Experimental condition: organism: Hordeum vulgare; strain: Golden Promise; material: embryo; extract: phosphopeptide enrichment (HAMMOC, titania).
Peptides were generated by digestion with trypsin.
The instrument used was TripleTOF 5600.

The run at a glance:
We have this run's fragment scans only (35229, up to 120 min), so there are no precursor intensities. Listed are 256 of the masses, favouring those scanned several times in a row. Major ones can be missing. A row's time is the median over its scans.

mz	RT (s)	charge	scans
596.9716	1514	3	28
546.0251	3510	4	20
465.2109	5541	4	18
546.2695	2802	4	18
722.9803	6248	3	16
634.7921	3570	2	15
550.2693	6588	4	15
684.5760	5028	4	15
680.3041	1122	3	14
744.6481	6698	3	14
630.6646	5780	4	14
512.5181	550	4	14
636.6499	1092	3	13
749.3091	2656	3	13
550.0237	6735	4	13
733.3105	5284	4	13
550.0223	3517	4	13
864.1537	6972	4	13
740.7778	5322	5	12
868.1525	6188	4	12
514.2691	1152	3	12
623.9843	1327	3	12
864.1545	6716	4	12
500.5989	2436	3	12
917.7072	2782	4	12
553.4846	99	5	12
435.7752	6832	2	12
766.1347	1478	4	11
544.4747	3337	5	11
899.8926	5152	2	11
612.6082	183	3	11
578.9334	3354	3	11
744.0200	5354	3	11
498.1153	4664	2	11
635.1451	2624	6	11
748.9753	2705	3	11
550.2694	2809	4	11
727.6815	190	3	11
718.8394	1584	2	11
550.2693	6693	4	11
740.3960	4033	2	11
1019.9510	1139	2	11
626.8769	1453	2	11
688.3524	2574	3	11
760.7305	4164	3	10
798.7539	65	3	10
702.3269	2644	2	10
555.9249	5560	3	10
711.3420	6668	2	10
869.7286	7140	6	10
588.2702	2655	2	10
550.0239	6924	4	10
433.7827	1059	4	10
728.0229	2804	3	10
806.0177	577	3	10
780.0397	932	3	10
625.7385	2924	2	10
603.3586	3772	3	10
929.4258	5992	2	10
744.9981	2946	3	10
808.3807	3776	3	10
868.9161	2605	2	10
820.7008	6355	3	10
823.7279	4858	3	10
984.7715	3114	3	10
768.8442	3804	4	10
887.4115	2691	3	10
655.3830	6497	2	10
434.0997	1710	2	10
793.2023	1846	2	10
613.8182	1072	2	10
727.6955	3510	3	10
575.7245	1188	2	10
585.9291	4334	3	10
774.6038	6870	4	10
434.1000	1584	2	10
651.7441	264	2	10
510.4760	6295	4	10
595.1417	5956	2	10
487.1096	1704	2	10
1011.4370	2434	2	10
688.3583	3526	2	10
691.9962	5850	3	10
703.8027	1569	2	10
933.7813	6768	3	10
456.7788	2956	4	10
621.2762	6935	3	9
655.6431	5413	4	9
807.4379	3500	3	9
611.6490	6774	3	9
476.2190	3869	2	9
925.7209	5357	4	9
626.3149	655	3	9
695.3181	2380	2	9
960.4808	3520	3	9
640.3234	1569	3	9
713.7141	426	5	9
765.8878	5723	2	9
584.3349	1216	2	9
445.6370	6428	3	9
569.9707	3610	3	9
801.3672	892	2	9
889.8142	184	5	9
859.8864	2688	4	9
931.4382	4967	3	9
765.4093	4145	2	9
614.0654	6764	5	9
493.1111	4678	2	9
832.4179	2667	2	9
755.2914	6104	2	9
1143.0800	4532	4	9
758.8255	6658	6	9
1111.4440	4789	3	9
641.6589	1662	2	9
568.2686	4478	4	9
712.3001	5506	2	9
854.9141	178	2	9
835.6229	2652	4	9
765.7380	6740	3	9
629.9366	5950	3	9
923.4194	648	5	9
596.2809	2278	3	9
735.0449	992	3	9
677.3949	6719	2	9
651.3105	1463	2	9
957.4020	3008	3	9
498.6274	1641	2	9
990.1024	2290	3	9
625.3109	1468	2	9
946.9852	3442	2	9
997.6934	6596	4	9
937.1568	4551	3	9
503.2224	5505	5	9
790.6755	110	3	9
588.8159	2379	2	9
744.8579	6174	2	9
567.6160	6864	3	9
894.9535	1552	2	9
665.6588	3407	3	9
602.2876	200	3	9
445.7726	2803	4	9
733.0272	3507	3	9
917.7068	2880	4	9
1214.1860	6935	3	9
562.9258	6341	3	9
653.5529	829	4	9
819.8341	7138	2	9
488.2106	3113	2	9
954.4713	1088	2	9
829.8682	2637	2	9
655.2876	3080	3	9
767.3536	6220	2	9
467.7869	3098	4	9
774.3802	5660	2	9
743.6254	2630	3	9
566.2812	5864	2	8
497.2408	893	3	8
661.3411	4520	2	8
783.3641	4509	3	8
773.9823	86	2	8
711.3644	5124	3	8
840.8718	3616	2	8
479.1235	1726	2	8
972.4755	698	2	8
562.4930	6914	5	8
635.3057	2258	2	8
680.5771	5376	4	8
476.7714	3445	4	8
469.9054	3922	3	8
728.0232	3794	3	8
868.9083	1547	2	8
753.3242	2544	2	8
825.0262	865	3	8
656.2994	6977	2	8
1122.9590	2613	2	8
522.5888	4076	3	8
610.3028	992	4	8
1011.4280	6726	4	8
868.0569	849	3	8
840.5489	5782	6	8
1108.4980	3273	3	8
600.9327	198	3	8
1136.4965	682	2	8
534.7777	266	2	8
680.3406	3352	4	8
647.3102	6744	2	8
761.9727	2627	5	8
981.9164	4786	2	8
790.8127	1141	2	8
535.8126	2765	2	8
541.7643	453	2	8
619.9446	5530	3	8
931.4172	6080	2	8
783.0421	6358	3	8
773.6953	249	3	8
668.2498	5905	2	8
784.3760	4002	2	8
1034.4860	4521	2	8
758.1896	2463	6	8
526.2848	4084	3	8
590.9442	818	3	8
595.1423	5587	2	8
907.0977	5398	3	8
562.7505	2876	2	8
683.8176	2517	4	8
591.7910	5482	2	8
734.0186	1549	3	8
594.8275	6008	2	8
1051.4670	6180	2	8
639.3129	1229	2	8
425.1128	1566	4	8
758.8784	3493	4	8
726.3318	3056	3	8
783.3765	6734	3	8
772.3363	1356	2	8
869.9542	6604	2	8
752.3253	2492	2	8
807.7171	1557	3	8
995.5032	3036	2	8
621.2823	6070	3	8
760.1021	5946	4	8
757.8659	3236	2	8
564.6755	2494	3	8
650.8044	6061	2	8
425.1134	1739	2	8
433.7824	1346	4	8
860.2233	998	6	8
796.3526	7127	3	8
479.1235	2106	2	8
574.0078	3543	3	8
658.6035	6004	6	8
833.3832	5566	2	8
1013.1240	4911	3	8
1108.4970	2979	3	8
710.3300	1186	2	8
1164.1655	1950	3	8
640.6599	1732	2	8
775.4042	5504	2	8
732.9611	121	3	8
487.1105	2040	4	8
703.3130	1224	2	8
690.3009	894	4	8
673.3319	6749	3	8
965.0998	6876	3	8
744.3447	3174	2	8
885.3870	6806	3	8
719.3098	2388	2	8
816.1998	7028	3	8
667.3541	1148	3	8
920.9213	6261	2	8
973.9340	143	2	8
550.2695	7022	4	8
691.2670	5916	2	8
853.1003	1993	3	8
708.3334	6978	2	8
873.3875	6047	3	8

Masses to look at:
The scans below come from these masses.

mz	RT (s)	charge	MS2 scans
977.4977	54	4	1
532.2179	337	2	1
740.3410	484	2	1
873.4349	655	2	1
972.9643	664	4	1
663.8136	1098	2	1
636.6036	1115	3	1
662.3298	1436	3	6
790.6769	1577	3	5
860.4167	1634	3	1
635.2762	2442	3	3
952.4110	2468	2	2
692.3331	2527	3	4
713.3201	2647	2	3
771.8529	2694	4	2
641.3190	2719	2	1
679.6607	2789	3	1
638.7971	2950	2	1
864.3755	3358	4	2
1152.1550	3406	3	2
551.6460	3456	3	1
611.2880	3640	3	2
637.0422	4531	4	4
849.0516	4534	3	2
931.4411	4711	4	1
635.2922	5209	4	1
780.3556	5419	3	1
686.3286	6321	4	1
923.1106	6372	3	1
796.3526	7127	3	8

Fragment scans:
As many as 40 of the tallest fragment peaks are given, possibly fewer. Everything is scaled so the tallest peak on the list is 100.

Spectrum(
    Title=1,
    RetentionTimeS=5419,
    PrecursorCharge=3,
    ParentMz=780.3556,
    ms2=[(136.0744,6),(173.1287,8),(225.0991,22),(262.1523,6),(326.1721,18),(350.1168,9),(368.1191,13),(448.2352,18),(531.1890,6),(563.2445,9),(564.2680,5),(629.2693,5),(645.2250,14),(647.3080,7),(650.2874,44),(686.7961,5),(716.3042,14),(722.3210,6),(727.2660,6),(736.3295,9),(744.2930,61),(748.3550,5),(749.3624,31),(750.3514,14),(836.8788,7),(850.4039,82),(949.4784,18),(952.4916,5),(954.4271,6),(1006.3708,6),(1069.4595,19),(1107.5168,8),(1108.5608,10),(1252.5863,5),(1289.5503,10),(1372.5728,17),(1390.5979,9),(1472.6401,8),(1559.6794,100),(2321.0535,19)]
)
Assignments: 262.1523 = y2+, 448.2352 = y3+, 650.2874 = y5+, 749.3624 = y6+, 850.4039 = y7+, 949.4784 = y8+, 368.1191 = b3+, 531.1890 = b4+, 645.2250 = b5+, 744.2930 = b6+, 954.4271 = b8+, 1069.4595 = b9+, 1289.5503 = b11+, 1390.5979 = b12+, 1252.5863 = y11-H2O+, 727.2660 = b6-NH3+, 1372.5728 = b12-H2O+, 686.7961 = b12-H2O++, 1472.6401 = b13-NH3+, 736.3295 = b13-H2O++, 836.8788 = b15-NH3++, 716.3042 = a6+, 326.1721 = internal PLD, 647.3080 = internal PLDYGT, 136.0744 = Imm-Y
Possible peptides:
- DDHYNVPLDYGTVTVSDWSR (0.99)

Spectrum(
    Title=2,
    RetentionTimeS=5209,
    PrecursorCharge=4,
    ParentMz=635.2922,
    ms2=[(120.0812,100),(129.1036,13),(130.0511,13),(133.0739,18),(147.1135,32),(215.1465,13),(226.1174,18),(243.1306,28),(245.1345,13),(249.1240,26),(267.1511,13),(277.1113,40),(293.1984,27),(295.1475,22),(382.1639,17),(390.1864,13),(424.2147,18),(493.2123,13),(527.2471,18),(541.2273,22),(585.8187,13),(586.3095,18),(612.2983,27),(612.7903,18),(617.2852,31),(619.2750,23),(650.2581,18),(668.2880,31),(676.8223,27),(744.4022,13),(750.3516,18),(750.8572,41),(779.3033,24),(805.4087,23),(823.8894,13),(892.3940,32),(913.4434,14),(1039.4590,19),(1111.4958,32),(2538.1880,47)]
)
Assignments: 147.1135 = y1+, 424.2147 = y3+, 668.2880 = y5+, 612.2983 = y10++, 676.8223 = y11++, 823.8894 = y13++, 650.2581 = b3+, 779.3033 = b4+, 892.3940 = b5+, 1039.4590 = b6+, 750.3516 = b10++, 129.1036 = y1-H2O+, 390.1864 = y6-NH3++, 120.0812 = Imm-F
Possible peptides:
- KC[Glutathione]LELFFEIAENKEDYNK (0.45)
- KC[Glutathione]IELFFEIAENKEDYNK (0.45)
The sequence fits with Ile and with Leu.

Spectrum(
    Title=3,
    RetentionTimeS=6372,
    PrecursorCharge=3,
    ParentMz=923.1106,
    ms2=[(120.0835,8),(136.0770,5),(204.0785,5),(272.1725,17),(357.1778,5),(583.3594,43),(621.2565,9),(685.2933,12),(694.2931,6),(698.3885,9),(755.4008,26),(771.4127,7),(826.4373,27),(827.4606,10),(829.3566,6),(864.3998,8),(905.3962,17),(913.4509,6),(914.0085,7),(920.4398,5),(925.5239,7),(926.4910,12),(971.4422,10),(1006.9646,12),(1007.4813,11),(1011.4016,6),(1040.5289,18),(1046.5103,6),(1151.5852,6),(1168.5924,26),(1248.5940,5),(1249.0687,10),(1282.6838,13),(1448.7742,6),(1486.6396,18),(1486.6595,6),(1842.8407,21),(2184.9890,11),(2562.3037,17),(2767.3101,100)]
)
Assignments: 272.1725 = y2+, 583.3594 = y5+, 698.3885 = y6+, 755.4008 = y7+, 826.4373 = y8+, 925.5239 = y9+, 1040.5289 = y10+, 1168.5924 = y11+, 1011.4016 = b9+, 694.2931 = b12++, 1486.6396 = b13+, 864.3998 = b15++, 1842.8407 = b16+, 971.4422 = b17++, 1006.9646 = b18++, 2184.9890 = b20+, 1248.5940 = b23++, 1151.5852 = y11-NH3+, 621.2565 = b11-H2O++, 685.2933 = b12-H2O++, 2767.3101 = prec+, 357.1778 = internal LQD, 120.0835 = Imm-F
Possible peptides:
- NVVHHS[Phospho]AGEFTQVLQDVAGDPTLPR (0.85)

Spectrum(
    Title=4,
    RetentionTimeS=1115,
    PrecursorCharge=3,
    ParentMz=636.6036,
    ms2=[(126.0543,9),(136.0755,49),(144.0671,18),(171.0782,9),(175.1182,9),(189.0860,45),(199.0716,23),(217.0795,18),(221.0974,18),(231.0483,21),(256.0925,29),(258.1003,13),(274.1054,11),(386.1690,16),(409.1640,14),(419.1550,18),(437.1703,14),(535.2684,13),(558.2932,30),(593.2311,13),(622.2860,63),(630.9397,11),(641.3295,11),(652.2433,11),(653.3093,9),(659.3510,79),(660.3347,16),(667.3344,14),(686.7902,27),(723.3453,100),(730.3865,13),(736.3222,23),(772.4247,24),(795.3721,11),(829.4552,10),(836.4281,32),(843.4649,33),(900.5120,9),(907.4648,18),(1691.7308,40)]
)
Assignments: 175.1182 = y1+, 535.2684 = y4+, 622.2860 = y5+, 723.3453 = y6+, 836.4281 = y7+, 907.4648 = y8+, 686.7902 = y10++, 736.3222 = y11++, 1691.7308 = y13+, 217.0795 = b2+, 274.1054 = b3+, 437.1703 = b4+, 659.3510 = y6-CH4SO+, 843.4649 = y8-CH4SO+, 199.0716 = b2-H2O+, 256.0925 = b3-H2O+, 419.1550 = b4-H2O+, 189.0860 = a2+, 136.0755 = Imm-Y
Possible peptides:
- DTGYVGC[Glutathione]ALTSNM[Oxidation]VR (0.85)

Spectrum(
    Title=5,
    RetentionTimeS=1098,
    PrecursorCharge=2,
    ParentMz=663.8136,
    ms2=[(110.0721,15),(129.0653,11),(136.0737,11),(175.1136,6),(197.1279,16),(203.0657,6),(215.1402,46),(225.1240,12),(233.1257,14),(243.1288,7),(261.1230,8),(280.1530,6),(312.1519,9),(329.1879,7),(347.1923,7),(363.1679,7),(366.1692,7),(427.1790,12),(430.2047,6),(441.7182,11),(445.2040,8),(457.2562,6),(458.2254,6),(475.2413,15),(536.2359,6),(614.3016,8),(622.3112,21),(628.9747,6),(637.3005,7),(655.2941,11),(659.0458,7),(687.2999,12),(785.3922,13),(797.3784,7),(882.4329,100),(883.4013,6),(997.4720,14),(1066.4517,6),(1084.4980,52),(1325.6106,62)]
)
Assignments: 347.1923 = y3+, 622.3112 = y5+, 785.3922 = y6+, 882.4329 = y7+, 441.7182 = y7++, 997.4720 = y8+, 1084.4980 = y9+, 329.1879 = y3-H2O+, 458.2254 = y4-NH3+, 225.1240 = b2-H2O+, 312.1519 = b3-H2O+, 427.1790 = b4-H2O+, 687.2999 = b6-H2O+, 215.1402 = a2+, 655.2941 = prec-NH3++, 203.0657 = internal SD, 261.1230 = internal PY, 136.0737 = Imm-Y
Possible peptides:
- EISDPYFQEAK (0.99)

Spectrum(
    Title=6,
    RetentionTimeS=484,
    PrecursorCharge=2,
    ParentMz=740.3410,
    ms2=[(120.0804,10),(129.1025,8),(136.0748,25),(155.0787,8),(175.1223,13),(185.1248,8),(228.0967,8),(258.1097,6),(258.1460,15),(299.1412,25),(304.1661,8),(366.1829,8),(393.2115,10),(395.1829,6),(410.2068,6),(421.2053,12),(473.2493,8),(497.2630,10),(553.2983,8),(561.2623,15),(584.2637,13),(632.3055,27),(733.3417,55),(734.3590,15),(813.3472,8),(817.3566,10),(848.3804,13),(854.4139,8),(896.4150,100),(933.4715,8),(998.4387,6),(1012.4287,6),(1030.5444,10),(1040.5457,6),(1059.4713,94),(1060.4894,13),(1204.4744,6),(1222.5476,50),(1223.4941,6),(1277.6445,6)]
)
Assignments: 175.1223 = y1+, 304.1661 = y2+, 561.2623 = y4+, 632.3055 = y5+, 733.3417 = y6+, 896.4150 = y7+, 1059.4713 = y8+, 1222.5476 = y9+, 258.1460 = b3+, 421.2053 = b4+, 584.2637 = b5+, 848.3804 = b7+, 393.2115 = a4+, 258.1097 = internal EQ, 136.0748 = Imm-Y
Possible peptides:
- SGIYYYTAEQER (0.99)

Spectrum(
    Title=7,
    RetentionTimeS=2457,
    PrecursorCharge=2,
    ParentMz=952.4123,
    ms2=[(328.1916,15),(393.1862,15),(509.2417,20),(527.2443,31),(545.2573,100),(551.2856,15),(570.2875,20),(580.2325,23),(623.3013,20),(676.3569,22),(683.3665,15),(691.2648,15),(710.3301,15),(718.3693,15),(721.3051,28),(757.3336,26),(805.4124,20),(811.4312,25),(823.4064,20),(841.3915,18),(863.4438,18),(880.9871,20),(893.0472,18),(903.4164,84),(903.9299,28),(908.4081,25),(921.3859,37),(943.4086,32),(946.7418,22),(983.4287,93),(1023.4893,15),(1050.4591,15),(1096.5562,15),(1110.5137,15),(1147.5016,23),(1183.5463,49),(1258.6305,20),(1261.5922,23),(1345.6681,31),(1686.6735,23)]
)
Assignments: 545.2573 = y5+, 757.3336 = y7+, 983.4287 = y9+, 1183.5463 = y11+, 710.3301 = y13++, 921.3859 = b8+, 1147.5016 = b10+, 1686.6735 = b15+, 527.2443 = y5-H2O+, 623.3013 = b6-H3PO4+, 823.4064 = b8-H3PO4+, 1261.5922 = b12-H3PO4+, 903.4164 = prec-H3PO4++, 943.4086 = prec-H2O++
Possible peptides:
- M[Oxidation]GS[Phospho]LHVSIPEPDPDDAK (0.90)

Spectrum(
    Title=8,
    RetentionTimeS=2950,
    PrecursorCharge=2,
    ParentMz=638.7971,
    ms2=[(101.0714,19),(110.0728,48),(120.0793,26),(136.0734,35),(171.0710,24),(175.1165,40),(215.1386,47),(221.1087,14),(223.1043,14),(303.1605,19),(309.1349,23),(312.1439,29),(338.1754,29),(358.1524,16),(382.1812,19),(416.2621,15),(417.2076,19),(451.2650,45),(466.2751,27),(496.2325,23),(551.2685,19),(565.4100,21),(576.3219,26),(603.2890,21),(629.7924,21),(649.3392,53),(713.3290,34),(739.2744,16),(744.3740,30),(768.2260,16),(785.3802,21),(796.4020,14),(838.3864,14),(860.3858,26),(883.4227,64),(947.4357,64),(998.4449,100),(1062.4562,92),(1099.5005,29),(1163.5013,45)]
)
Assignments: 175.1165 = y1+, 451.2650 = y3+, 713.3290 = y5+, 860.3858 = y6+, 947.4357 = y7+, 1062.4562 = y8+, 1163.5013 = y9+, 215.1386 = b2+, 796.4020 = y6-CH4SO+, 1099.5005 = y9-CH4SO+, 629.7924 = prec-H2O++, 120.0793 = Imm-F, 136.0734 = Imm-Y
Possible peptides:
- LTDSFM[Oxidation]DLYR (0.99)

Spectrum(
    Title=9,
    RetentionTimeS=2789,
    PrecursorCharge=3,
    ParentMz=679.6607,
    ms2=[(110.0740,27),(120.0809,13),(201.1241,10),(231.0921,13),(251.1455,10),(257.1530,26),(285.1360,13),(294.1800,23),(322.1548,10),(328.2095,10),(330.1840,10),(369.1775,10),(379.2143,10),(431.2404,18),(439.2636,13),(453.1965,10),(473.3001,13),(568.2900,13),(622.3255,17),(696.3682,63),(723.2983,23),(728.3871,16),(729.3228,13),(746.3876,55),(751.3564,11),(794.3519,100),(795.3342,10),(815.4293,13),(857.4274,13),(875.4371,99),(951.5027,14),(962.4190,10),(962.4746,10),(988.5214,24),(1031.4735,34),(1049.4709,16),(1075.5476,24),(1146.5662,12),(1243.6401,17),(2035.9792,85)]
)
Assignments: 294.1800 = y2+, 431.2404 = y3+, 746.3876 = y6+, 875.4371 = y7+, 988.5214 = y8+, 1075.5476 = y9+, 1146.5662 = y10+, 1243.6401 = y11+, 622.3255 = y11++, 723.2983 = b6+, 794.3519 = b7+, 962.4190 = b9+, 1049.4709 = b10+, 728.3871 = y6-H2O+, 857.4274 = y7-H2O+, 120.0809 = b2-H2O++, 439.2636 = b4-H3PO4+, 696.3682 = b7-H3PO4+, 951.5027 = b10-H3PO4+, 1031.4735 = b10-H2O+, 201.1241 = internal SI, 285.1360 = internal HF, 110.0740 = Imm-H
Possible peptides:
- KQS[Phospho]LEGAPASIEESVHFK (0.99)

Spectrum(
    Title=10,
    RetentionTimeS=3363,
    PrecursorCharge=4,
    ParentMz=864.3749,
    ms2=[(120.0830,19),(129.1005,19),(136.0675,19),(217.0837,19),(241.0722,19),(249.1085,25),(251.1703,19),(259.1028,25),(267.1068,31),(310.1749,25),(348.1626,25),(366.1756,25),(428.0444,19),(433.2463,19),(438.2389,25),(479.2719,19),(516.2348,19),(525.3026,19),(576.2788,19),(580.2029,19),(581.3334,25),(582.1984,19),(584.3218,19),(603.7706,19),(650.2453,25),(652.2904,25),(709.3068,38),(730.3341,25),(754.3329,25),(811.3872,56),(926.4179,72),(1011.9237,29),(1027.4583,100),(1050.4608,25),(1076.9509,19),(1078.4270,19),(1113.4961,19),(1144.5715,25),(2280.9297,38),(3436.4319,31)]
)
Assignments: 310.1749 = y2+, 581.3334 = y5+, 811.3872 = y7+, 926.4179 = y8+, 1027.4583 = y9+, 267.1068 = b2+, 366.1756 = b3+, 709.3068 = b6+, 603.7706 = b10++, 652.2904 = b11++, 1011.9237 = b18++, 2280.9297 = b20+, 129.1005 = y1-H2O+, 348.1626 = b3-H2O+, 576.2788 = b5-H2O+, 730.3341 = b13-H3PO4++, 120.0830 = Imm-F
Possible peptides:
- EHVIDDPDERPSS[Phospho]PPDGVEEFTDDDGTIYK (0.75)
- EHVIDDPDERPS[Phospho]SPPDGVEEFTDDDGTIYK (0.10)
The site of the modification is ambiguous.

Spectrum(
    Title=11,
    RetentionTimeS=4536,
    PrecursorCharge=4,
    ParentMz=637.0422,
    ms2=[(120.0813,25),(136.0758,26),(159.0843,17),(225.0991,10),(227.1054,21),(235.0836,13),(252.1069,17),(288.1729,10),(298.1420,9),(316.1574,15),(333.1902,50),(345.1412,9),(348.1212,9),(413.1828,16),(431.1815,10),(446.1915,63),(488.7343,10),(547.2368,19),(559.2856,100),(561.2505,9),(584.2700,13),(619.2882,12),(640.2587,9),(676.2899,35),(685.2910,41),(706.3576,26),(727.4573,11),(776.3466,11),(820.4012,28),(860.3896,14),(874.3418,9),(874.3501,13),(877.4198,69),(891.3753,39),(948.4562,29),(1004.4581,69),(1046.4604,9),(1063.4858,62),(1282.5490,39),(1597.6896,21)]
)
Assignments: 333.1902 = y2+, 559.2856 = y4+, 706.3576 = y5+, 820.4012 = y6+, 877.4198 = y7+, 948.4562 = y8+, 1063.4858 = y9+, 252.1069 = b2+, 547.2368 = b5+, 776.3466 = b7+, 891.3753 = b8+, 446.1915 = b8++, 1004.4581 = b9+, 584.2700 = b10++, 1282.5490 = b11+, 685.2910 = b12++, 1597.6896 = b14+, 860.3896 = y7-NH3+, 1046.4604 = y9-NH3+, 235.0836 = b2-NH3+, 874.3418 = b8-NH3+, 676.2899 = b12-H2O++, 225.0991 = internal HS, 345.1412 = internal TQD, 413.1828 = internal PEW, 120.0813 = Imm-F, 136.0758 = Imm-Y
Possible peptides:
- NHSHATQDLYDSIDAGNFPEWK (0.99)

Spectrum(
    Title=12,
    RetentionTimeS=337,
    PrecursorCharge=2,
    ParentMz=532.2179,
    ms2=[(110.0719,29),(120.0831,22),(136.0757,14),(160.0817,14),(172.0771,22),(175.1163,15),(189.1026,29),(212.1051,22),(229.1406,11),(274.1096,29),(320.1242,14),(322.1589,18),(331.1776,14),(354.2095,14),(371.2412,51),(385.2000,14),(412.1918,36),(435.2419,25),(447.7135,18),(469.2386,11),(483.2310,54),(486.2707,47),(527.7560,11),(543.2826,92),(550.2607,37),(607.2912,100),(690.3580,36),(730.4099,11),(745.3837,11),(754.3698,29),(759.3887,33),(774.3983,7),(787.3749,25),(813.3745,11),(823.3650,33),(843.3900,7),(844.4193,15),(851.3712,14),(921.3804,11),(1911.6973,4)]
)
Assignments: 175.1163 = y1+, 322.1589 = y2+, 435.2419 = y3+, 550.2607 = y4+, 607.2912 = y5+, 754.3698 = y6+, 371.2412 = y3-CH4SO+, 486.2707 = y4-CH4SO+, 690.3580 = y6-CH4SO+, 823.3650 = y7-H3PO4+, 412.1918 = y7-H3PO4++, 447.7135 = y8-H3PO4++, 212.1051 = b3-H3PO4+, 483.2310 = prec-H3PO4++, 320.1242 = internal FGD, 120.0831 = Imm-F
Possible peptides:
- AAS[Phospho]FGDLM[Oxidation]R (0.99)

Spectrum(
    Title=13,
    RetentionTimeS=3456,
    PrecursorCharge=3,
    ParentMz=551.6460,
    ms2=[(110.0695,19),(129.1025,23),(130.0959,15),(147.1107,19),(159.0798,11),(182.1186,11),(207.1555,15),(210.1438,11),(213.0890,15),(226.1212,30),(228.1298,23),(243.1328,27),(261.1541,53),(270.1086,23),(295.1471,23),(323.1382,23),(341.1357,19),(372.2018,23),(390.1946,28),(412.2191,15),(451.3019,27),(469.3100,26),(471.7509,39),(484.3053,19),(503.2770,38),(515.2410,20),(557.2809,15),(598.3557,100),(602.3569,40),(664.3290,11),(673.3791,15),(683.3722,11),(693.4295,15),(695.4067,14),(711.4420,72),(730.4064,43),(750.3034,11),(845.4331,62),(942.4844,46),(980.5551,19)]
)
Assignments: 147.1107 = y1+, 261.1541 = y2+, 390.1946 = y3+, 503.2770 = y4+, 602.3569 = y5+, 673.3791 = y6+, 730.4064 = y7+, 845.4331 = y8+, 942.4844 = y9+, 471.7509 = y9++, 228.1298 = b3+, 469.3100 = b5+, 598.3557 = b6+, 711.4420 = b7+, 980.5551 = b10+, 129.1025 = y1-H2O+, 451.3019 = b5-H2O+, 693.4295 = b7-H2O+, 243.1328 = internal LE, 270.1086 = internal PDG
Possible peptides:
- AGVKLEIPDGAVLENK (0.99)

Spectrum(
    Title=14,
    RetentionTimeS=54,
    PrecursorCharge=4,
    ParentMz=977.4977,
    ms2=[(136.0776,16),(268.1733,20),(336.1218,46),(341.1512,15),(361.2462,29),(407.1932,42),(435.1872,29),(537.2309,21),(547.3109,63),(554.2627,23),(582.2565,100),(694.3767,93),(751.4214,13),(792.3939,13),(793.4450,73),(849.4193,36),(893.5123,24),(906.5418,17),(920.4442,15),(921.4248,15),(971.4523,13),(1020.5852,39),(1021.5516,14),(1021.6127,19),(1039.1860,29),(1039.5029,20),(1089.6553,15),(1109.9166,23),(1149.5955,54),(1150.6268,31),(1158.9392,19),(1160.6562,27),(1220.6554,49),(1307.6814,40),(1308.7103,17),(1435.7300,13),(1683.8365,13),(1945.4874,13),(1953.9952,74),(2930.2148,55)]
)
Assignments: 361.2462 = y3+, 547.3109 = y5+, 694.3767 = y6+, 793.4450 = y7+, 906.5418 = y8+, 1020.5852 = y9+, 1149.5955 = y10+, 1220.6554 = y11+, 1307.6814 = y12+, 1435.7300 = y13+, 1683.8365 = y15+, 336.1218 = b3+, 435.1872 = b4+, 582.2565 = b5+, 849.4193 = b8+, 920.4442 = b9+, 407.1932 = a4+, 554.2627 = a5+, 1953.9952 = prec++, 136.0776 = Imm-Y
Possible peptides:
- YGDVFPAVAGGLAQKPVAPQDAATM[Oxidation]QSAENLVFGETIK (0.90)

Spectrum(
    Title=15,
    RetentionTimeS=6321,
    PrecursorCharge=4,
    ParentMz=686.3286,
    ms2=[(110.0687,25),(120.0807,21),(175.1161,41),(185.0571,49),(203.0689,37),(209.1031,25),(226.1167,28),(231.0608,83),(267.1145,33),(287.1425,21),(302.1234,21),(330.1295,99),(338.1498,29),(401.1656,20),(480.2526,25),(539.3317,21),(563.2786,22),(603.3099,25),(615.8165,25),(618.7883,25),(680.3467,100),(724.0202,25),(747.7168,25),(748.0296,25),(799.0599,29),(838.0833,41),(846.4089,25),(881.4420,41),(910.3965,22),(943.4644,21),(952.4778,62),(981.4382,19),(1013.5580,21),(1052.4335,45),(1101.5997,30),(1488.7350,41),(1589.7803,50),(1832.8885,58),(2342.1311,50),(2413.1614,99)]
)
Assignments: 175.1161 = y1+, 603.3099 = y5+, 1101.5997 = y10+, 615.8165 = y11++, 680.3467 = y12++, 1488.7350 = y13+, 1589.7803 = y14+, 881.4420 = y16++, 1832.8885 = y17+, 952.4778 = y18++, 724.0202 = y20+++, 2342.1311 = y22+, 2413.1614 = y23+, 838.0833 = y24+++, 231.0608 = b2+, 330.1295 = b3+, 401.1656 = b4+, 910.3965 = b9+, 981.4382 = b10+, 943.4644 = y18-H2O++, 618.7883 = b13-H2O++, 203.0689 = a2+, 209.1031 = internal HA, 110.0687 = Imm-H
Possible peptides:
- DDVATAEHAAATTEEEAASLRAEVER (0.99)

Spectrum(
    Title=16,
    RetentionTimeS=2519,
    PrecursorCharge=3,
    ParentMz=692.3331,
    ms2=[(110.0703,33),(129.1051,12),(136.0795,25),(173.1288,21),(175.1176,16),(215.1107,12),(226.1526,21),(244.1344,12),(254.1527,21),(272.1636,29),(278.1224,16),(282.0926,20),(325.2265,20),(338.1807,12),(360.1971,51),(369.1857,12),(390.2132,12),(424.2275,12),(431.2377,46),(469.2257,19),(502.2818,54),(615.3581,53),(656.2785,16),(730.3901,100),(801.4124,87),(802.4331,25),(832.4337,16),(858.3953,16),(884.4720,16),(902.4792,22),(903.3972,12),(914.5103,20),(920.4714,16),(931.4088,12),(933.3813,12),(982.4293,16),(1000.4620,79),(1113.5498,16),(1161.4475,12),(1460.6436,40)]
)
Assignments: 175.1176 = y1+, 360.1971 = y3+, 431.2377 = y4+, 502.2818 = y5+, 615.3581 = y6+, 730.3901 = y7+, 801.4124 = y8+, 914.5103 = y9+, 226.1526 = b2+, 325.2265 = b3+, 1460.6436 = b14+, 858.3953 = b17++, 254.1527 = internal SLA-H2O, 272.1636 = internal SLA
Possible peptides:
- PKVPS[Phospho]TDPDGSLADLAAGQR (0.55)
- PKVPST[Phospho]DPDGSLADLAAGQR (0.35)
- PKVPSTDPDGS[Phospho]LADLAAGQR (0.10)
The site of the modification is ambiguous.

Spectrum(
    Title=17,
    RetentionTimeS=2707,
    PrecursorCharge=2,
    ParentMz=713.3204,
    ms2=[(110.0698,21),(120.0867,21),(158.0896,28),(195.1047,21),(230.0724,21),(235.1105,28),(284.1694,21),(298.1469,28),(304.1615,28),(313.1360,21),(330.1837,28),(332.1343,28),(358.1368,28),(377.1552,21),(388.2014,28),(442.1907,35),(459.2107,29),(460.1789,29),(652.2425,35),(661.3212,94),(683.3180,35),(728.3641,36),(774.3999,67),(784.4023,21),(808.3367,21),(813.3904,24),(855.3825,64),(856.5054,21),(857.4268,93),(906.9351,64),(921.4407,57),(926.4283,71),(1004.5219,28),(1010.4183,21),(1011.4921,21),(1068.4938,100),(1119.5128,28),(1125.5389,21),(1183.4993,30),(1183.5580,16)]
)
Assignments: 304.1615 = y2+, 661.3212 = y5+, 774.3999 = y6+, 921.4407 = y7+, 1068.4938 = y8+, 358.1368 = b4+, 652.2425 = b6+, 158.0896 = y1-NH3+
Possible peptides:
- GANDFM[Oxidation]LDEIER (0.75)
- GANDYMLDEIER (0.05)
More than one sequence is compatible with the scan.

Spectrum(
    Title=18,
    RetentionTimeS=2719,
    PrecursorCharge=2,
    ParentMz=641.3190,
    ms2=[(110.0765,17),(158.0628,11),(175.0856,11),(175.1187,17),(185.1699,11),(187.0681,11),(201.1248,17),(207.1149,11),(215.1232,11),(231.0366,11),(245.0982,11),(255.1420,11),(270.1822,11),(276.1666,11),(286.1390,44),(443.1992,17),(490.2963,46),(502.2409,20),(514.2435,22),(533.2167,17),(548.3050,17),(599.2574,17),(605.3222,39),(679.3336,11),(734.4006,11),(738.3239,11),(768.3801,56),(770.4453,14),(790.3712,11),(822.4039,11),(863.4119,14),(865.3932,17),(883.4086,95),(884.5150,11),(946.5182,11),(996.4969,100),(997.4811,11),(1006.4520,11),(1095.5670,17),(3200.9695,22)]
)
Assignments: 175.1187 = y1+, 276.1666 = y2+, 490.2963 = y4+, 605.3222 = y5+, 768.3801 = y6+, 883.4086 = y7+, 996.4969 = y8+, 1095.5670 = y9+, 187.0681 = b2+, 286.1390 = b3+, 514.2435 = b5+, 865.3932 = y7-H2O+
Possible peptides:
- ADVLDYDTLTR (0.99)

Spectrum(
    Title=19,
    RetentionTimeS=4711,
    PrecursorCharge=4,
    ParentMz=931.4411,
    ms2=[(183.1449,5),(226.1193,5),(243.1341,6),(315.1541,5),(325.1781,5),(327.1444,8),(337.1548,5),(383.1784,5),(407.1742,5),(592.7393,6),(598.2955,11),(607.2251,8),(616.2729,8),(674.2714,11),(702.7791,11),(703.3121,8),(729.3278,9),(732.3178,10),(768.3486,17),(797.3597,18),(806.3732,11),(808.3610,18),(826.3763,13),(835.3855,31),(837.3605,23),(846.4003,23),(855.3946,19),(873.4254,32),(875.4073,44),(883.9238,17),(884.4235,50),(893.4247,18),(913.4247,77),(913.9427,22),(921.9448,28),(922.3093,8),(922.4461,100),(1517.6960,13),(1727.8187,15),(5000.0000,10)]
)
Assignments: no ion series assigned
Possible peptides: no peptide assigned

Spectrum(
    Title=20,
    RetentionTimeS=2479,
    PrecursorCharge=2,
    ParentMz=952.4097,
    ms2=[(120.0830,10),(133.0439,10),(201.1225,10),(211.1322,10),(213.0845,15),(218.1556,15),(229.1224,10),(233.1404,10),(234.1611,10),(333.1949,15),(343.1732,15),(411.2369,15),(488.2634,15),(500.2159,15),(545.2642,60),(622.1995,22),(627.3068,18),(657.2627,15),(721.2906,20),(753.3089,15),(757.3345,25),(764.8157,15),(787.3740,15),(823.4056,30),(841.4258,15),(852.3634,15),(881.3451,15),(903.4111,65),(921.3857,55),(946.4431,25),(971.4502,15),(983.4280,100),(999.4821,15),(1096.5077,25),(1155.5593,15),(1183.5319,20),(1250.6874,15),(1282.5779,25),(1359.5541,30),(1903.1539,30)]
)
The same precursor as scan 7 and at about the same time. The peaks in common include scan 7's b8+, y5+, y7+, y9+ and y11+.
Assignments: 545.2642 = y5+, 757.3345 = y7+, 983.4280 = y9+, 1096.5077 = y10+, 1183.5319 = y11+, 622.1995 = b5+, 921.3857 = b8+, 1359.5541 = b12+, 201.1225 = y2-NH3+, 823.4056 = b8-H3PO4+, 903.4111 = prec-H3PO4++, 213.0845 = internal PD
Possible peptides:
- M[Oxidation]GS[Phospho]LHVSIPEPDPDDAK (0.90)

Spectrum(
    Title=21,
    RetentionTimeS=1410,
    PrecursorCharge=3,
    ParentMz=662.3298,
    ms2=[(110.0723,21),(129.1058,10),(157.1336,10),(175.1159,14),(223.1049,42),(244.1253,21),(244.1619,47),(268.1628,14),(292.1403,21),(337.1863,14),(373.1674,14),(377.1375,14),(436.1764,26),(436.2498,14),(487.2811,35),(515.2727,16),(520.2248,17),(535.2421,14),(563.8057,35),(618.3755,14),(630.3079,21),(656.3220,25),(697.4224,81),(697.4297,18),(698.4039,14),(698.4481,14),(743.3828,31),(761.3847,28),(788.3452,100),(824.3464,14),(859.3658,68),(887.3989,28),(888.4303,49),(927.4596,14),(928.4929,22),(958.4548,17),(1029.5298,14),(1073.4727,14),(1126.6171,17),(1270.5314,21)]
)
Assignments: 244.1619 = y2+, 487.2811 = y5+, 697.4224 = y7+, 436.2498 = y9++, 928.4929 = y10+, 515.2727 = y11++, 1126.6171 = y12+, 563.8057 = y12++, 859.3658 = b8+, 927.4596 = y19-H2O++, 761.3847 = b8-H3PO4+, 520.2248 = b10-H2O++, 1270.5314 = b13-H2O+, 656.3220 = prec-H2O+++, 244.1253 = internal GSV, 268.1628 = internal GIP, 292.1403 = internal PHG, 110.0723 = Imm-H
Possible peptides:
- LSSS[Phospho]PHGIPTGSSPIGSVPK (0.55)
- LS[Phospho]SSPHGIPTGSSPIGSVPK (0.15)
- LSS[Phospho]SPHGIPTGSSPIGSVPK (0.15)
The site of the modification is ambiguous.

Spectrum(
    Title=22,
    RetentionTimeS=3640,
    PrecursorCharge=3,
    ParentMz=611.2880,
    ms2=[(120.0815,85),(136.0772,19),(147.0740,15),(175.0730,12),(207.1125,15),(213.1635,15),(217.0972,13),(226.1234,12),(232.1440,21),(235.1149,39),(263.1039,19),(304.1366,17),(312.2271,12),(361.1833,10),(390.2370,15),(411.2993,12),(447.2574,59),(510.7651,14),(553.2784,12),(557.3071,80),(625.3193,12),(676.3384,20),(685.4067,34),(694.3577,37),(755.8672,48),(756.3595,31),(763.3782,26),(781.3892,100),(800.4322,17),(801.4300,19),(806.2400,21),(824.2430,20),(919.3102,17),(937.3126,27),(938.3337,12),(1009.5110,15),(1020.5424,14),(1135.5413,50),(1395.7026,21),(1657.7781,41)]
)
Assignments: 232.1440 = y2+, 361.1833 = y3+, 557.3071 = y5+, 685.4067 = y6+, 800.4322 = y7+, 510.7651 = y9++, 1135.5413 = y10+, 1395.7026 = y12+, 755.8672 = y13++, 1657.7781 = y14+, 175.0730 = b2+, 304.1366 = b3-H2O+, 147.0740 = a2+, 263.1039 = internal FD, 120.0815 = Imm-F, 136.0772 = Imm-Y
Possible peptides:
- SSFDFIDGYDKPVEGR (0.99)

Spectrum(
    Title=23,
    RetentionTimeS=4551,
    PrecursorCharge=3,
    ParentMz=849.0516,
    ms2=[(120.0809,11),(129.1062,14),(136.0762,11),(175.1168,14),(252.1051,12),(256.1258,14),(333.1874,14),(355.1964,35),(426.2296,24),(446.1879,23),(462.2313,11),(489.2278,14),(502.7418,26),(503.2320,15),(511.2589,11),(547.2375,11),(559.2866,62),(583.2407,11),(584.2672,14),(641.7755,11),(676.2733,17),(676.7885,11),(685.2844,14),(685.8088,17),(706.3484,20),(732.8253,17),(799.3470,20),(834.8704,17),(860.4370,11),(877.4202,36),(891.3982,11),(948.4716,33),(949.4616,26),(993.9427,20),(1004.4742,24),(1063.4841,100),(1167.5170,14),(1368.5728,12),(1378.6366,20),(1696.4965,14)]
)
The same neutral mass as scan 11, at another charge and at about the same time. Shared peaks include that scan's b10++, b12++, y2+, y4+, y5+, y7+, y8+ and y9+.
Assignments: 333.1874 = y2+, 462.2313 = y3+, 559.2866 = y4+, 706.3484 = y5+, 877.4202 = y7+, 948.4716 = y8+, 1063.4841 = y9+, 1378.6366 = y12+, 252.1051 = b2+, 547.2375 = b5+, 446.1879 = b8++, 1004.4742 = b9+, 1167.5170 = b10+, 584.2672 = b10++, 641.7755 = b11++, 685.2844 = b12++, 799.3470 = b14++, 834.8704 = b15++, 993.9427 = b18++, 676.2733 = b12-H2O++, 676.7885 = b12-NH3++, 732.8253 = b13-H2O++, 120.0809 = Imm-F, 136.0762 = Imm-Y
Possible peptides:
- NHSHATQDLYDSIDAGNFPEWK (0.99)

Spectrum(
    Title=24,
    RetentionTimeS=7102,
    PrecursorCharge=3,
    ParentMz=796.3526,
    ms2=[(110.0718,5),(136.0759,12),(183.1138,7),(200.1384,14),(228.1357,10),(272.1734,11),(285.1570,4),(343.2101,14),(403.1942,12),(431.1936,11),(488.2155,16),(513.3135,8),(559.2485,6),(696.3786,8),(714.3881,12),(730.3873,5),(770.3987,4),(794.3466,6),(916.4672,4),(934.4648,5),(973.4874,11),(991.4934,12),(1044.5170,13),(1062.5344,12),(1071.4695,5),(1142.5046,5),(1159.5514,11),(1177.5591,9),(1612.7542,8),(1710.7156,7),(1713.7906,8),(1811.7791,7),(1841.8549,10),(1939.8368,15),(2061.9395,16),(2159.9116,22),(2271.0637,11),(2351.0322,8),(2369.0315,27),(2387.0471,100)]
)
Assignments: 272.1734 = y2+, 343.2101 = y3+, 513.3135 = y5+, 1071.4695 = y11+, 1142.5046 = y12+, 1710.7156 = y18+, 1811.7791 = y19+, 1939.8368 = y21+, 2159.9116 = y23+, 228.1357 = b2+, 285.1570 = b3+, 696.3786 = y8-H3PO4+, 916.4672 = y10-H3PO4+, 973.4874 = y11-H3PO4+, 1044.5170 = y12-H3PO4+, 1159.5514 = y13-H3PO4+, 1612.7542 = y18-H3PO4+, 1713.7906 = y19-H3PO4+, 1841.8549 = y21-H3PO4+, 2061.9395 = y23-H3PO4+, 431.1936 = b4-NH3+, 488.2155 = b5-NH3+, 559.2485 = b6-NH3+, 200.1384 = a2+, 2387.0471 = prec+, 110.0718 = Imm-H, 136.0759 = Imm-Y
Possible peptides:
- QVGYGATGTGTHDAGGYGGS[Phospho]GIAPR (0.60)
- QVGYGATGT[Phospho]GTHDAGGYGGSGIAPR (0.20)
- QVGYGATGTGT[Phospho]HDAGGYGGSGIAPR (0.15)
The site of the modification is ambiguous.

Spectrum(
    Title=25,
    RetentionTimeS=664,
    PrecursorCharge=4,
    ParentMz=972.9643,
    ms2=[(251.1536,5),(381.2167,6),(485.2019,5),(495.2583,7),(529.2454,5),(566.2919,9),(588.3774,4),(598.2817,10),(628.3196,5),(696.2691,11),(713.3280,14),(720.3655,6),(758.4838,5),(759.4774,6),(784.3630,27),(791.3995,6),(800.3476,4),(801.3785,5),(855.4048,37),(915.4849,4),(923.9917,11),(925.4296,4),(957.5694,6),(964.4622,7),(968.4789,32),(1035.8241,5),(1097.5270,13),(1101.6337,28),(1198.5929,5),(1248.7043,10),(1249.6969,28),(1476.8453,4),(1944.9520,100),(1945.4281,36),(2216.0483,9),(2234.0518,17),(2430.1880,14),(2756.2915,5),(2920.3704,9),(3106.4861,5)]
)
Assignments: 381.2167 = y3+, 495.2583 = y4+, 566.2919 = y5+, 713.3280 = y6+, 784.3630 = y7+, 855.4048 = y8+, 968.4789 = y9+, 1097.5270 = y10+, 1198.5929 = y11+, 251.1536 = b2+, 529.2454 = b4+, 628.3196 = b5+, 800.3476 = b7+, 2234.0518 = b20+, 2430.1880 = b22+, 1035.8241 = b28+++, 720.3655 = y7-CH4SO+, 791.3995 = y8-CH4SO+, 2216.0483 = b20-H2O+
Possible peptides:
- IHDYVGN[Deamidated]GYVILFSHPGDFTPVC[Carbamidomethyl]TTELAAM[Oxidation]ANYAK (0.85)

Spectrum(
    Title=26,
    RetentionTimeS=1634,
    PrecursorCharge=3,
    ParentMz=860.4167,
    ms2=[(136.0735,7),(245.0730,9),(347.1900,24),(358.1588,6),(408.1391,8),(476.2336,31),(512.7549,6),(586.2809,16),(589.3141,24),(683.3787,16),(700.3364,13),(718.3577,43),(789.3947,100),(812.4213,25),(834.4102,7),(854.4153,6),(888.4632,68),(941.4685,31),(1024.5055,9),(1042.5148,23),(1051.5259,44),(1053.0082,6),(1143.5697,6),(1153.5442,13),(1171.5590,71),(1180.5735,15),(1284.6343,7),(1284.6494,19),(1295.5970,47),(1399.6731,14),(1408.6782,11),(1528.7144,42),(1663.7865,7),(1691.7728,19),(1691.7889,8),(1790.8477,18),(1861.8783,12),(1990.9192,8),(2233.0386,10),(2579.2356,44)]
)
Assignments: 347.1900 = y3+, 476.2336 = y4+, 589.3141 = y5+, 718.3577 = y6+, 789.3947 = y7+, 888.4632 = y8+, 1051.5259 = y9+, 1180.5735 = y10+, 1295.5970 = y11+, 1408.6782 = y12+, 683.3787 = b6+, 812.4213 = b7+, 941.4685 = b8+, 1042.5148 = b9+, 1171.5590 = b10+, 586.2809 = b10++, 1284.6494 = b11+, 1399.6731 = b12+, 700.3364 = b12++, 1528.7144 = b13+, 1691.7728 = b14+, 1790.8477 = b15+, 1861.8783 = b16+, 1990.9192 = b17+, 2233.0386 = b19+, 1024.5055 = b9-H2O+, 512.7549 = b9-H2O++, 1153.5442 = b10-H2O+, 1663.7865 = a14+, 854.4153 = prec-H2O+++, 2579.2356 = prec+, 358.1588 = internal EID, 408.1391 = internal DEY, 136.0735 = Imm-Y
Possible peptides:
- DGLRQLEETEIDEYVAEIEAEK (0.99)

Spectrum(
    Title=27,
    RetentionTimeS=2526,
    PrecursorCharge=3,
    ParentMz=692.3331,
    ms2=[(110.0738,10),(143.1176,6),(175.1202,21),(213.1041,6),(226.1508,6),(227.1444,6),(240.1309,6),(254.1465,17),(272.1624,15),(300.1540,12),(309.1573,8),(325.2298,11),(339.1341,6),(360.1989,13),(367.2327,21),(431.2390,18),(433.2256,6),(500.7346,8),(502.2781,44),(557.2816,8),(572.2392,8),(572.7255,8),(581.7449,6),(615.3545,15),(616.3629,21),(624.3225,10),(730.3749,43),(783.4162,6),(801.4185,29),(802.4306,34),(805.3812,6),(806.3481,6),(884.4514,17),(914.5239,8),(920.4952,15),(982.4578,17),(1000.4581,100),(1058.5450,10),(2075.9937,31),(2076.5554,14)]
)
Assignments: 175.1202 = y1+, 360.1989 = y3+, 431.2390 = y4+, 502.2781 = y5+, 615.3545 = y6+, 730.3749 = y7+, 801.4185 = y8+, 1058.5450 = y11+, 226.1508 = b2+, 325.2298 = b3+, 783.4162 = y8-H2O+, 572.2392 = b5-NH3+, 572.7255 = b11-NH3++, 624.3225 = b13-H3PO4++, 272.1624 = internal SLA, 300.1540 = internal LAD
Possible peptides:
- PKVPS[Phospho]TDPDGSLADLAAGQR (0.60)
- PKVPST[Phospho]DPDGSLADLAAGQR (0.35)
The site of the modification is ambiguous.

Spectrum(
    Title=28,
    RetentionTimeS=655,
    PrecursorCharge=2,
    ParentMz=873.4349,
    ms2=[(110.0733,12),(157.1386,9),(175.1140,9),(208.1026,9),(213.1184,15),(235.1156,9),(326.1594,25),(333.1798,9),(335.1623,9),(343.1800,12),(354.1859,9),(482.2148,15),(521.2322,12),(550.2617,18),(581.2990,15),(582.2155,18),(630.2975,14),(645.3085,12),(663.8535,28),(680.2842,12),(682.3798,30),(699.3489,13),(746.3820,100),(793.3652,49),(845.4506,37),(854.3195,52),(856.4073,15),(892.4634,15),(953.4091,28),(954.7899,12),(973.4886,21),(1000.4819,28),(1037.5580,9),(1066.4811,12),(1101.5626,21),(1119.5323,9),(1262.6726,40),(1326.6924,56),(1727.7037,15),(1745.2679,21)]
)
Assignments: 550.2617 = y4+, 746.3820 = y6+, 845.4506 = y7+, 1101.5626 = y9+, 1326.6924 = y11+, 663.8535 = y11++, 645.3085 = b6+, 1000.4819 = b9+, 1262.6726 = y11-CH4SO+, 581.2990 = internal PQQQV
Possible peptides:
- SFGQPQQQVPVEVM[Oxidation]R (0.80)

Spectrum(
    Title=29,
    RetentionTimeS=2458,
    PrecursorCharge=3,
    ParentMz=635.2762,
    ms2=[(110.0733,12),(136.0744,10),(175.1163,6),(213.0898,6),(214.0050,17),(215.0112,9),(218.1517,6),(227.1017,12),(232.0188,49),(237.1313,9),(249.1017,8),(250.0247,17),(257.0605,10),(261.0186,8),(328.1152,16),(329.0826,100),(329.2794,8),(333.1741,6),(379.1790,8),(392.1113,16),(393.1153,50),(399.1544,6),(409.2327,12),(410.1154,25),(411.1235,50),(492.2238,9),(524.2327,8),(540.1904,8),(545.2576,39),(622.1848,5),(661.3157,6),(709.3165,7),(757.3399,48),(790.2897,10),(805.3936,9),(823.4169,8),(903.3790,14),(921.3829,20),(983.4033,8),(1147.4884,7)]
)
Same neutral mass as scan 20, in a different charge state and at about the same time. Recurring here: that scan's b8+, y5+ and y7+.
Assignments: 218.1517 = y2+, 333.1741 = y3+, 545.2576 = y5+, 757.3399 = y7+, 379.1790 = y7++, 492.2238 = y9++, 921.3829 = b8+, 1147.4884 = b10+, 524.2327 = b5-H3PO4+, 790.2897 = b7-H2O+, 823.4169 = b8-H3PO4+, 903.3790 = b8-H2O+, 328.1152 = internal DPD, 399.1544 = internal PDDA, 110.0733 = Imm-H
Possible peptides:
- M[Oxidation]GS[Phospho]LHVSIPEPDPDDAK (0.80)
- M[Oxidation]GSLHVS[Phospho]IPEPDPDDAK (0.10)
The site of the modification is ambiguous.

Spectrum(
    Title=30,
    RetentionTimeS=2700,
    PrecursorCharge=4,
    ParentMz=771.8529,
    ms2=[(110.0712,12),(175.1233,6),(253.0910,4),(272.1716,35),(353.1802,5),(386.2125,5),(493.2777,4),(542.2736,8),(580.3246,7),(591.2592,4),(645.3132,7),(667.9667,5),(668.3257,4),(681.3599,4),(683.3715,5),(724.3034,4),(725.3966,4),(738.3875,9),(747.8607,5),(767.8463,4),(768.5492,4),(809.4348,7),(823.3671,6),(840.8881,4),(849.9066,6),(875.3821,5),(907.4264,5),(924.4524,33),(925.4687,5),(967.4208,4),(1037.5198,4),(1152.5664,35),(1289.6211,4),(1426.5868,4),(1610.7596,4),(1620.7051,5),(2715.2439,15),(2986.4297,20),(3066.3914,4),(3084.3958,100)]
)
Assignments: 272.1716 = y2+, 724.3034 = y5+, 823.3671 = y6+, 542.2736 = y8++, 668.3257 = y10++, 580.3246 = b4+, 681.3599 = b5+, 738.3875 = b6+, 809.4348 = b7+, 924.4524 = b8+, 1037.5198 = b9+, 1152.5664 = b10+, 1289.6211 = b11+, 645.3132 = b11++, 1620.7051 = b14+, 875.3821 = b15++, 667.9667 = b17+++, 725.3966 = y6-H3PO4+, 493.2777 = y8-H3PO4++, 591.2592 = y9-NH3++, 1610.7596 = y13-H3PO4+, 907.4264 = b8-NH3+, 2715.2439 = b23-H3PO4+, 253.0910 = internal DH, 110.0712 = Imm-H
Possible peptides:
- RFLYTGADLDHSEDEHDFIVERS[Phospho]PR (0.50)
- RFIYTGADLDHSEDEHDFIVERS[Phospho]PR (0.50)
The sequence fits with Ile and with Leu.

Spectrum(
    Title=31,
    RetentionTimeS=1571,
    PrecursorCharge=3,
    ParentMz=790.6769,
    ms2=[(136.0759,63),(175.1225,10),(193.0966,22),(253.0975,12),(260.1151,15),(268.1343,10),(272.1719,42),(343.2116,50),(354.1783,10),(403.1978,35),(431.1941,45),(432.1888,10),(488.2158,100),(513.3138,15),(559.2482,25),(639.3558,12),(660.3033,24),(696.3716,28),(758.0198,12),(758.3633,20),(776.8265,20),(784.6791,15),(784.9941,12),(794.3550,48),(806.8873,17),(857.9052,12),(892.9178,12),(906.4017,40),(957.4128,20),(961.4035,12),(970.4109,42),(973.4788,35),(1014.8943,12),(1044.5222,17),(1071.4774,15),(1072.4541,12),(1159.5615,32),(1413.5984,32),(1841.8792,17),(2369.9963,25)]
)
Assignments: 272.1719 = y2+, 343.2116 = y3+, 513.3138 = y5+, 794.3550 = y8+, 957.4128 = y9+, 1071.4774 = y11+, 776.8265 = y16++, 906.4017 = y19++, 970.4109 = y21++, 268.1343 = b3+, 431.1941 = b4+, 488.2158 = b5+, 559.2482 = b6+, 660.3033 = b7+, 1413.5984 = b16+, 639.3558 = y7-H3PO4+, 696.3716 = y8-H3PO4+, 973.4788 = y11-H3PO4+, 1044.5222 = y12-H3PO4+, 1159.5615 = y13-H3PO4+, 806.8873 = y18-H3PO4++, 892.9178 = y20-H3PO4++, 1841.8792 = y21-H3PO4+, 961.4035 = y21-H2O++, 193.0966 = b2-H2O+, 403.1978 = a4+, 758.0198 = prec-H3PO4+++, 784.6791 = prec-H2O+++, 784.9941 = prec-NH3+++, 136.0759 = Imm-Y
Possible peptides:
- [Gln->pyro-Glu]-QVGYGATGTGTHDAGGYGGS[Phospho]GIAPR (0.99)

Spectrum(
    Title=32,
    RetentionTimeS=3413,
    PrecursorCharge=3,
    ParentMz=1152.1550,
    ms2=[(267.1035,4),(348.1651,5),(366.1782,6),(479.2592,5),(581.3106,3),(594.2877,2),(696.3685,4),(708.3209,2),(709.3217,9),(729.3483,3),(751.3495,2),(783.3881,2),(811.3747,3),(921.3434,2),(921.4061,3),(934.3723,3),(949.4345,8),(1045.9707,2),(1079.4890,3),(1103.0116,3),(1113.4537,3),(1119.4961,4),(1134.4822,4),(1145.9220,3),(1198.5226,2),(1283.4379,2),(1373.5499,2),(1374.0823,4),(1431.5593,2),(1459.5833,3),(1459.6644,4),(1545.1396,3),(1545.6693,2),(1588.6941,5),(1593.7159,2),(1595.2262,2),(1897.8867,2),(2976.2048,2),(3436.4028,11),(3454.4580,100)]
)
Assignments: 696.3685 = y6+, 811.3747 = y7+, 1588.6941 = y14+, 949.4345 = y17++, 1373.5499 = y24++, 2976.2048 = y26+, 1545.1396 = y27++, 267.1035 = b2+, 366.1782 = b3+, 479.2592 = b4+, 594.2877 = b5+, 709.3217 = b6+, 921.4061 = b8+, 1545.6693 = y28-H3PO4++, 348.1651 = b3-H2O+, 1459.6644 = b13-H3PO4+, 1119.4961 = prec-H3PO4+++, 3454.4580 = prec+
Possible peptides:
- EHVIDDPDERPSS[Phospho]PPDGVEEFTDDDGTIYK (0.75)
- EHVIDDPDERPS[Phospho]SPPDGVEEFTDDDGTIYK (0.15)
The site of the modification is ambiguous.

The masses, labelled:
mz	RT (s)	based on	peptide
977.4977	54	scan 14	YGDVFPAVAGGLAQKPVAPQDAATM[Oxidation]QSAENLVFGETIK
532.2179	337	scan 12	AAS[Phospho]FGDLM[Oxidation]R
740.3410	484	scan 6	SGIYYYTAEQER
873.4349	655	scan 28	SFGQPQQQVPVEVM[Oxidation]R (uncertain)
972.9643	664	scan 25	IHDYVGN[Deamidated]GYVILFSHPGDFTPVC[Carbamidomethyl]TTELAAM[Oxidation]ANYAK
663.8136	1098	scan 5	EISDPYFQEAK
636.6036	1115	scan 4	DTGYVGC[Glutathione]ALTSNM[Oxidation]VR
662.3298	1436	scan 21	LSSS[Phospho]PHGIPTGSSPIGSVPK (site uncertain)
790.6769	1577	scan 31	[Gln->pyro-Glu]-QVGYGATGTGTHDAGGYGGS[Phospho]GIAPR
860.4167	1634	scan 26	DGLRQLEETEIDEYVAEIEAEK
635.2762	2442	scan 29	M[Oxidation]GS[Phospho]LHVSIPEPDPDDAK (site uncertain)
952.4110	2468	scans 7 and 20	M[Oxidation]GS[Phospho]LHVSIPEPDPDDAK
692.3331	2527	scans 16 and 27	PKVPS[Phospho]TDPDGSLADLAAGQR (site uncertain)
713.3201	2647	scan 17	GANDFM[Oxidation]LDEIER (uncertain)
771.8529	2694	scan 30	RFLYTGADLDHSEDEHDFIVERS[Phospho]PR (I or L uncertain)
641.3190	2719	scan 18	ADVLDYDTLTR
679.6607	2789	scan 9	KQS[Phospho]LEGAPASIEESVHFK
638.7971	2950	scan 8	LTDSFM[Oxidation]DLYR
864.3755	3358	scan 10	EHVIDDPDERPSS[Phospho]PPDGVEEFTDDDGTIYK (site uncertain)
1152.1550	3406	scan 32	EHVIDDPDERPSS[Phospho]PPDGVEEFTDDDGTIYK (site uncertain)
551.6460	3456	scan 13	AGVKLEIPDGAVLENK
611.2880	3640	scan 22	SSFDFIDGYDKPVEGR
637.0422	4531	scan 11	NHSHATQDLYDSIDAGNFPEWK
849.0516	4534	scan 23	NHSHATQDLYDSIDAGNFPEWK
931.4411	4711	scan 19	unknown
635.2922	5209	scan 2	KC[Glutathione]LELFFEIAENKEDYNK (I or L uncertain)
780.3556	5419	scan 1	DDHYNVPLDYGTVTVSDWSR
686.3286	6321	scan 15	DDVATAEHAAATTEEEAASLRAEVER
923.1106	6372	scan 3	NVVHHS[Phospho]AGEFTQVLQDVAGDPTLPR
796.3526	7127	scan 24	QVGYGATGTGTHDAGGYGGS[Phospho]GIAPR (site uncertain)